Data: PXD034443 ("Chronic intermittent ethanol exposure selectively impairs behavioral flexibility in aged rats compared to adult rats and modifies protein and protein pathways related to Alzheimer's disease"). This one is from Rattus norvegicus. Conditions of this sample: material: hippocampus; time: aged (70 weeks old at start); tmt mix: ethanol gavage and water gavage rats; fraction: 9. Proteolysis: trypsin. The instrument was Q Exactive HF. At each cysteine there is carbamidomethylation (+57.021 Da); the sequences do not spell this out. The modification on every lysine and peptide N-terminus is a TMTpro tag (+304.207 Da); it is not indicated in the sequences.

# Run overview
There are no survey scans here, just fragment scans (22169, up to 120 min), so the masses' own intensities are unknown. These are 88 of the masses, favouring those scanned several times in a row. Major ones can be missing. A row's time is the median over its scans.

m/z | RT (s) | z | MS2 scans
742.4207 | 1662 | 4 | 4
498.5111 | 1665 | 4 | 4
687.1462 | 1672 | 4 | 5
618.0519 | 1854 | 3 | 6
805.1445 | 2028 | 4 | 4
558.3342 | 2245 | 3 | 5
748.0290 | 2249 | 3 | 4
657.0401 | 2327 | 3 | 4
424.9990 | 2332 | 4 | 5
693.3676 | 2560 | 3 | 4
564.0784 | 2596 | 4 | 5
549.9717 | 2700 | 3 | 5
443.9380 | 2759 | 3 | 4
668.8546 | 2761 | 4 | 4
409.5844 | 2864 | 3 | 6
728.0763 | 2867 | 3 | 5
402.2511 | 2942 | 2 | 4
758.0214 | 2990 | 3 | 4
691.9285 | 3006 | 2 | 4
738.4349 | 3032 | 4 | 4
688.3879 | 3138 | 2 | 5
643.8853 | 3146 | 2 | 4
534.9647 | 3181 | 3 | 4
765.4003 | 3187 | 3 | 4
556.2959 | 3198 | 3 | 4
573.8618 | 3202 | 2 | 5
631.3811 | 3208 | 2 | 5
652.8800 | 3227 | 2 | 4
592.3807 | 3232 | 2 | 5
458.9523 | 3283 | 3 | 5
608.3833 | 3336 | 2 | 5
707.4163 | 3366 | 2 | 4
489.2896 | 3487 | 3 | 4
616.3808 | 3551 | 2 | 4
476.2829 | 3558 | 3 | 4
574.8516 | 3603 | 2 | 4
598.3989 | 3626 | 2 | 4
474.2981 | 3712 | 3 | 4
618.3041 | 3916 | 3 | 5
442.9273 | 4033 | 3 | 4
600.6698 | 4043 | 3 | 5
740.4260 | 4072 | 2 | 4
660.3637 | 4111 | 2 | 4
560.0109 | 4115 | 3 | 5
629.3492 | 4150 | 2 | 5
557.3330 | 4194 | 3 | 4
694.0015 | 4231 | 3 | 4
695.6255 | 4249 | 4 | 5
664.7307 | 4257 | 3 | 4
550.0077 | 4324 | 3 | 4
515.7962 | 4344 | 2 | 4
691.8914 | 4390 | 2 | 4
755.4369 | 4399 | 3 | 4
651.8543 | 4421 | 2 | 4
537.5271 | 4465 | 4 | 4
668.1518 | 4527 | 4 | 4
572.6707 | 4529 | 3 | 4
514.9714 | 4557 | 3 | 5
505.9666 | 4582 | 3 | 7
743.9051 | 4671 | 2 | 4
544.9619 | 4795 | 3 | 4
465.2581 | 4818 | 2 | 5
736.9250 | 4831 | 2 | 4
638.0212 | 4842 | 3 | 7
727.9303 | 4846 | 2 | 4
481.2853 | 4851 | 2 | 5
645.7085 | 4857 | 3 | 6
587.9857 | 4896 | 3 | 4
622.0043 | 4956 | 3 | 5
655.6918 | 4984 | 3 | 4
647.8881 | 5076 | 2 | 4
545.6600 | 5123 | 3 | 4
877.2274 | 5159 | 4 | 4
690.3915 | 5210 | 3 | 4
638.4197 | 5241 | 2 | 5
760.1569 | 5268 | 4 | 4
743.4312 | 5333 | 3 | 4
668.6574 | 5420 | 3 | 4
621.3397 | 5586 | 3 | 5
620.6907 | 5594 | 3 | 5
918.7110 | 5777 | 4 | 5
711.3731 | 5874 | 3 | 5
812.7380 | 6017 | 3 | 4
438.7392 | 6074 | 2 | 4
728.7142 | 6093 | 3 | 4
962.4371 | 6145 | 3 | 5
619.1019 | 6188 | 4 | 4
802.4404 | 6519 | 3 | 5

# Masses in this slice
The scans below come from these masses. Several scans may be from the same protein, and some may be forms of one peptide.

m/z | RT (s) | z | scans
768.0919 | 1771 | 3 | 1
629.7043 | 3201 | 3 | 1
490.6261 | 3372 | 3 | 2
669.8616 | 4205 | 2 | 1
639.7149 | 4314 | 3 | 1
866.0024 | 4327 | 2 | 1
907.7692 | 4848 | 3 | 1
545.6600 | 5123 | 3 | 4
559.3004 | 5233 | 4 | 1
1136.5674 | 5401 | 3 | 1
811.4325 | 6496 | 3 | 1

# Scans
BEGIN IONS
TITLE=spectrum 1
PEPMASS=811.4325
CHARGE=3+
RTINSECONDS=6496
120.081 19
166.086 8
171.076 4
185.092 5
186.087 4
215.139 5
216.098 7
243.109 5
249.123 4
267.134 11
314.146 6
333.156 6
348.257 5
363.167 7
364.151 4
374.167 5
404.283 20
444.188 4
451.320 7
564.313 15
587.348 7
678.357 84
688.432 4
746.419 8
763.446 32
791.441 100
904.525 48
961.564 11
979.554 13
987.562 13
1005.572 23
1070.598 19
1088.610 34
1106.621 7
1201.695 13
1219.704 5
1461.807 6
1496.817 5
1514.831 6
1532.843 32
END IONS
Ion assignments: y1 +F 166.086, y2 +T 267.134, b1 +V 404.283, b2 +C 564.313, b3 +N 678.357, b4 +I 791.441, b5 +L 904.525, b6 +T 1005.572, b7 +T 1106.621, b8 +L 1219.704, b10 +QN 1461.807, b11 +A 1532.843, y2-H2O 249.123, y3-H2O 363.167, y3-NH3 364.151, b6-H2O 987.562, b7-H2O 1088.610, b8-H2O 1201.695, b11-H2O 1514.831, a4 763.446, int(NA) 186.087, int(LT) 215.139, int(NT) 216.098, int(QN) 243.109, int(QNA) 314.146, int(NAF) 333.156, int(TSAN) 374.167, imm. F 120.081
Candidate: VCNILTTLQNAFITSANTF - secure

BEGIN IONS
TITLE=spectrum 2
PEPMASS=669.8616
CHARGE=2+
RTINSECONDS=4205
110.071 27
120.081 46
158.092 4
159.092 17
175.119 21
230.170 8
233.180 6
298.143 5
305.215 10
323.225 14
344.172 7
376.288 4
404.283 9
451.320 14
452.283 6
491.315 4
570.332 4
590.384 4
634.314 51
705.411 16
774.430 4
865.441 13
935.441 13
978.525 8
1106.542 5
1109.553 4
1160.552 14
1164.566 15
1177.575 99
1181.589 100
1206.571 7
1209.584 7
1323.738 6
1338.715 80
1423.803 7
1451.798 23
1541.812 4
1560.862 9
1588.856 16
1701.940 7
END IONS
Ion assignments: y1 +R 175.119, y4 +CLW 634.314, y7 +SVD 935.441, b1 +V 404.283, b2 +S 491.315, b3 +V 590.384, b4 +D 705.411, b5 +C 865.441, b6 +L 978.525, y1-NH3 158.092, y2-NH3 344.172, a1 376.288, precursor 1338.715, imm. W 159.092, whole tag 305.215
Candidate: VSVDCLWR - secure

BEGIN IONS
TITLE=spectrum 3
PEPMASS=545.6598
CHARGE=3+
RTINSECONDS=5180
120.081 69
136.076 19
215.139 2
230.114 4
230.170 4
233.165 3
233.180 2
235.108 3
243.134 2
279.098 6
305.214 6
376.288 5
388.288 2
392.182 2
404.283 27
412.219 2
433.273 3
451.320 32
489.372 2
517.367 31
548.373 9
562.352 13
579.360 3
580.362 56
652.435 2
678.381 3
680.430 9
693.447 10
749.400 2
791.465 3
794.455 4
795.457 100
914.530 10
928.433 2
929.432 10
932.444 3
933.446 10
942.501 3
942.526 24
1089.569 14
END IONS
Ion assignments: y1 +K 451.320, y2 +E 580.362, y3 +I 693.447, b1 +V 404.283, b2 +I 517.367, b3 +Y 680.430, b4 +D 795.457, b5 +F 942.526, y2-H2O 562.352, a1 376.288, a2 489.372, a3 652.435, a5 914.530, int(IE-CO) 215.139, int(IE) 243.134, int(YD) 279.098, int(IYD) 392.182, imm. F 120.081, imm. Y 136.076, whole tag 305.214
Candidate: VIYDFIEK - secure

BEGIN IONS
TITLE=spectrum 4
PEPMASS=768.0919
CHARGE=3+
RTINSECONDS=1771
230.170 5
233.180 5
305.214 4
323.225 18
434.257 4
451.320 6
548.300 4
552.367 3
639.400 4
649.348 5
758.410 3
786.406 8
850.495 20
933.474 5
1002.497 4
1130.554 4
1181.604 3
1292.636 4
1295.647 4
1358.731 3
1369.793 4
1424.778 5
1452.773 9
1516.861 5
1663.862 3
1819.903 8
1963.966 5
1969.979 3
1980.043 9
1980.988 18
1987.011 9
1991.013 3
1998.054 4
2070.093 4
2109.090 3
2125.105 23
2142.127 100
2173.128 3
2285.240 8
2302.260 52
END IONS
Ion assignments: y1 +K 451.320, y2 +T 552.367, b1 +E 434.257, b4 +SGA 649.348, precursor 2302.260, whole tag 305.214
Candidate: ESGATIPSFMNTIPTK - probable

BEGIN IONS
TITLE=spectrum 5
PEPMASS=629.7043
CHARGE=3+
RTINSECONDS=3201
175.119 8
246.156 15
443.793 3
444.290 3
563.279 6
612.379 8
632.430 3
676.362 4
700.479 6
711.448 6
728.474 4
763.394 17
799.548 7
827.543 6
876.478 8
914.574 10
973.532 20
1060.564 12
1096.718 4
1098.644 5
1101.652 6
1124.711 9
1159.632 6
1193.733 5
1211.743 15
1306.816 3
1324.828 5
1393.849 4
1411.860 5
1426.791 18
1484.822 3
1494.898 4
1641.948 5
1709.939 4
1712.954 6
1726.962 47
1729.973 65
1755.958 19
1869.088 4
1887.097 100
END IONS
Ion assignments: y1 +R 175.119, y2 +A 246.156, y5 +STE 563.279, y6 +L 676.362, y7 +S 763.394, y8 +L 876.478, y9 +P 973.532, y10 +S 1060.564, y11 +V 1159.632, y14 +PAV 1426.791, b4 728.474, b5 +V 827.543, b6 +S 914.574, b8 +PL 1124.711, b9 +S 1211.743, b10 +L 1324.828, b11 +S 1411.860, b13 +TE 1641.948, b3-NH3 612.379, b4-NH3 711.448, b9-H2O 1193.733, b10-H2O 1306.816, b11-H2O 1393.849, b12-H2O 1494.898, a4 700.479, a5 799.548, a8 1096.718, precursor 1887.097
Candidate: RPAVVSPLSLSTEAR - secure

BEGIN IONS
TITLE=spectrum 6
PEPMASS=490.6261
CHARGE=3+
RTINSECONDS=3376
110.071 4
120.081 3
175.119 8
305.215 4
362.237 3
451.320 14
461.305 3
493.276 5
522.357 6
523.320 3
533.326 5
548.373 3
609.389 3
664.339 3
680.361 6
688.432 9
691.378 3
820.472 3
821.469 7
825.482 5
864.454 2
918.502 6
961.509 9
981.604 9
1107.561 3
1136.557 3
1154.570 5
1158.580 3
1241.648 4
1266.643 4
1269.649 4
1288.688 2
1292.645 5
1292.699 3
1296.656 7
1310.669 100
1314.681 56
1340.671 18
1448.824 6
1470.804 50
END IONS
Ion assignments: y1 +K 451.320, y2 +A 522.357, b2 +VG 461.305, b5 +LGG 688.432, whole tag 305.215
Candidate: VGLGGMEAK - probable

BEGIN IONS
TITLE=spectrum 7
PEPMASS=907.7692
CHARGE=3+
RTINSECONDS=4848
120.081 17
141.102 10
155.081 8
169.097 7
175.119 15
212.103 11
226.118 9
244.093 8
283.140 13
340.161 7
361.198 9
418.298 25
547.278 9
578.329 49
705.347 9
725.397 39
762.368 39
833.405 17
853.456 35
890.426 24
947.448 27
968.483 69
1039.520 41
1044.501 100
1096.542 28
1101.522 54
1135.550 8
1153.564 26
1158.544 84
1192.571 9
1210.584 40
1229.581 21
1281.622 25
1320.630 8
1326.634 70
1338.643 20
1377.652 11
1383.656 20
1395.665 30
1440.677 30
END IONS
Ion assignments: y1 +R 175.119, y2 +W 361.198, y3 +W 547.278, y5 +GT 705.347, y6 +G 762.368, y7 +A 833.405, y8 +G 890.426, y9 +G 947.448, y10 +P 1044.501, y11 +G 1101.522, y12 +G 1158.544, y13 +A 1229.581, y14 +P 1326.634, y15 +G 1383.656, y16 +G 1440.677, b1 +L 418.298, b2 +C 578.329, b3 +F 725.397, b4 +Q 853.456, b5 +D 968.483, b6 +A 1039.520, b7 +G 1096.542, b8 +G 1153.564, b9 +G 1210.584, b10 +A 1281.622, b11 +G 1338.643, b12 +G 1395.665, b8-H2O 1135.550, b9-H2O 1192.571, b11-H2O 1320.630, b12-H2O 1377.652, int(PA-CO) 141.102, int(GP) 155.081, int(PA) 169.097, int(GGP) 212.103, int(GPA) 226.118, int(QD) 244.093, int(AGGP) 283.140, int(PGGAG) 340.161, imm. F 120.081
Candidate: LCFQDAGGGAGGPAGGPGGAGGTWWR - secure

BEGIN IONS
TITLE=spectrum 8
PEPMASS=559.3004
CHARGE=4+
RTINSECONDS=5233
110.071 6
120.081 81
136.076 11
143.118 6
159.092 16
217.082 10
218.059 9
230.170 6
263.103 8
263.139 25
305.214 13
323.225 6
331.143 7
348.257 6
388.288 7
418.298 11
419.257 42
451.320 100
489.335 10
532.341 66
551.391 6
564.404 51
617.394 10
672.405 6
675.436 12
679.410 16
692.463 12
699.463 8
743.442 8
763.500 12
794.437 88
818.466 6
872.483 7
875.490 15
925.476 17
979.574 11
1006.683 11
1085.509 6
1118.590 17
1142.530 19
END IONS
Ion assignments: y1 +K 451.320, y2 +L 564.404, y3 +Q 692.463, y4 +A 763.500, y6 +SE 979.574, b1 +N 419.257, b2 +L 532.341, b3 +F 679.410, b4 +D 794.437, b5 +M 925.476, b6 +C 1085.509, b7 +G 1142.530, y3-NH3 675.436, int(SE) 217.082, int(CG) 218.059, int(FD) 263.103, int(CGI) 331.143, imm. F 120.081, whole tag 305.214
Candidate: NLFDMCGISEAQLK - secure

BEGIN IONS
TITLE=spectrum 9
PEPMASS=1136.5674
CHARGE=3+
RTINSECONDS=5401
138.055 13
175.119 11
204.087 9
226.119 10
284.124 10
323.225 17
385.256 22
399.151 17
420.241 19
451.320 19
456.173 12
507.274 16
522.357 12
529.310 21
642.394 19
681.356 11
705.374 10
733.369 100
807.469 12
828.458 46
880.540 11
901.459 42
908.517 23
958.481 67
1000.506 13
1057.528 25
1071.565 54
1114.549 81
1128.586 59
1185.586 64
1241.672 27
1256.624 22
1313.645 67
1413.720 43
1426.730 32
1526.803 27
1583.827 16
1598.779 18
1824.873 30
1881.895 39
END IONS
Ion assignments: y1 +R 175.119, y3 +PL 385.256, y5 +GS 529.310, y6 +L 642.394, y8 +GE 828.458, y10 +GD 1000.506, y11 +G 1057.528, y12 +G 1114.549, y13 +A 1185.586, y14 +A 1256.624, y15 +G 1313.645, y16 +L 1426.730, y18 +GD 1598.779, y20 +PE 1824.873, y21 +G 1881.895, b1 +D 420.241, b2 +S 507.274, b4 +PE 733.369, b6 +PA 901.459, b7 +G 958.481, b8 +L 1071.565, b9 +G 1128.586, b10 +I 1241.672, b12 +GD 1413.720, b13 +I 1526.803, b14 +G 1583.827, a4 705.374, int(PAG) 226.119, int(GPE) 284.124, int(PEGD) 399.151
Candidate: DSPEPAGLGIGDIGPEGDLGAAGGGDGELGSPLR - secure

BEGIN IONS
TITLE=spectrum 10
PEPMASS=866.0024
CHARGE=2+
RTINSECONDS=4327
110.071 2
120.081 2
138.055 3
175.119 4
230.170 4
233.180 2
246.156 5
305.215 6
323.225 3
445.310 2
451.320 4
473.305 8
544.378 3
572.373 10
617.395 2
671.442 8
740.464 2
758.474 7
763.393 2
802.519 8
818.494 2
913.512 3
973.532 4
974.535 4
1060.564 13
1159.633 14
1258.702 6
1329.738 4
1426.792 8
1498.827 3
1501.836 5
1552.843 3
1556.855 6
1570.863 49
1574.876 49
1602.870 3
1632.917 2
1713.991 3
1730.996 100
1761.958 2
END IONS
Relative to scan 5, this peptide measures about 156.10 Da lighter. Shared peaks include scan 5's y1, y2, y7, y9, y10 and y11. Shifted by that mass: that scan's b4 to 572.373 (b3 here), b5 to 671.442 (b4 here), b6 to 758.474 (b5 here).
Ion assignments: y1 +R 175.119, y2 +A 246.156, y7 763.393, y9 +PL 973.532, y10 +S 1060.564, y11 +V 1159.633, y12 +V 1258.702, y13 +A 1329.738, b2 +PA 473.305, b3 +V 572.373, b4 +V 671.442, b5 +S 758.474, b5-H2O 740.464, a2 445.310, a3 544.378, precursor 1730.996, whole tag 305.215, y9 isotope 974.535
Candidate: PAVVSPLSLSTEAR - secure

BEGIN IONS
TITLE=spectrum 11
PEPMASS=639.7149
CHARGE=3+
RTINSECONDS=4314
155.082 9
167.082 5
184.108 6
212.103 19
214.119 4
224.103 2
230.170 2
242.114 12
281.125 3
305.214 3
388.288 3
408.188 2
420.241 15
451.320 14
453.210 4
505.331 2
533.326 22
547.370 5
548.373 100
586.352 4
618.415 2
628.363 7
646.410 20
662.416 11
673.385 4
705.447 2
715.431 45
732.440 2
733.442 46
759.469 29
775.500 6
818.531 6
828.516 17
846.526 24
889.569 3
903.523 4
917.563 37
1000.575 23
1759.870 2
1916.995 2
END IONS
Ion assignments: y1 +K 451.320, y2 +P 548.373, y3 +N 662.416, y4 +P 759.469, y6 +GS 903.523, y7 +P 1000.575, b1 +D 420.241, b2 +I 533.326, b3 +I 646.410, b4 +S 733.442, b5 +L 846.526, b6 +A 917.563, b4-H2O 715.431, b5-H2O 828.516, a2 505.331, a3 618.415, a4 705.447, a5 818.531, a6 889.569, int(PG) 155.082, int(PN-CO) 184.108, int(PN) 212.103, int(PGS-H2O) 224.103, int(PGS) 242.114, int(PGSPN) 453.210, whole tag 305.214
Candidate: DIISLAPGSPNPK - secure

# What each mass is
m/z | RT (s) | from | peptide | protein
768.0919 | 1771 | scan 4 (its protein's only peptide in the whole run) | ESGATIPSFMNTIPTK | Atp6v0a2 (rests on one peptide)
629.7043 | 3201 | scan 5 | RPAVVSPLSLSTEAR | Crtc1
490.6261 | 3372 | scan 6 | VGLGGMEAK | Aldh18a1
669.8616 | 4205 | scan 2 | VSVDCLWR | Nwd2
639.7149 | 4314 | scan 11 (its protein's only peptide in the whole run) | DIISLAPGSPNPK | Aadat (rests on one peptide)
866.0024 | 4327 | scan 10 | PAVVSPLSLSTEAR | Crtc1
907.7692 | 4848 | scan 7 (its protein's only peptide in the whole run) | LCFQDAGGGAGGPAGGPGGAGGTWWR | Kcnc3 (rests on one peptide)
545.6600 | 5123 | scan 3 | VIYDFIEK | Wasl
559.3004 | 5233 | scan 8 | NLFDMCGISEAQLK | Wasl
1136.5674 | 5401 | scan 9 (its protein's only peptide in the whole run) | DSPEPAGLGIGDIGPEGDLGAAGGGDGELGSPLR | Psd2 (rests on one peptide)
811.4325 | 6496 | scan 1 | VCNILTTLQNAFITSANTF | Nwd2

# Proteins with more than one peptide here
- Scans 1 and 2: 2 peptides of NACHT and WD repeat domain containing 2 (Nwd2, A0A0G2JZT1). These scans cover residues 1444-1462 and 1696-1703 of its 1754 residues.
- Scans 3 and 8: 2 peptides of Actin nucleation-promoting factor WASL (Wasl, O08816). These scans cover residues 231-244 and 251-258 of its 501 residues.
- Scans 5 and 10: 2 peptides of CREB-regulated transcription coactivator 1 (Crtc1, Q157S1). These scans cover residues 303-317 of its 630 residues.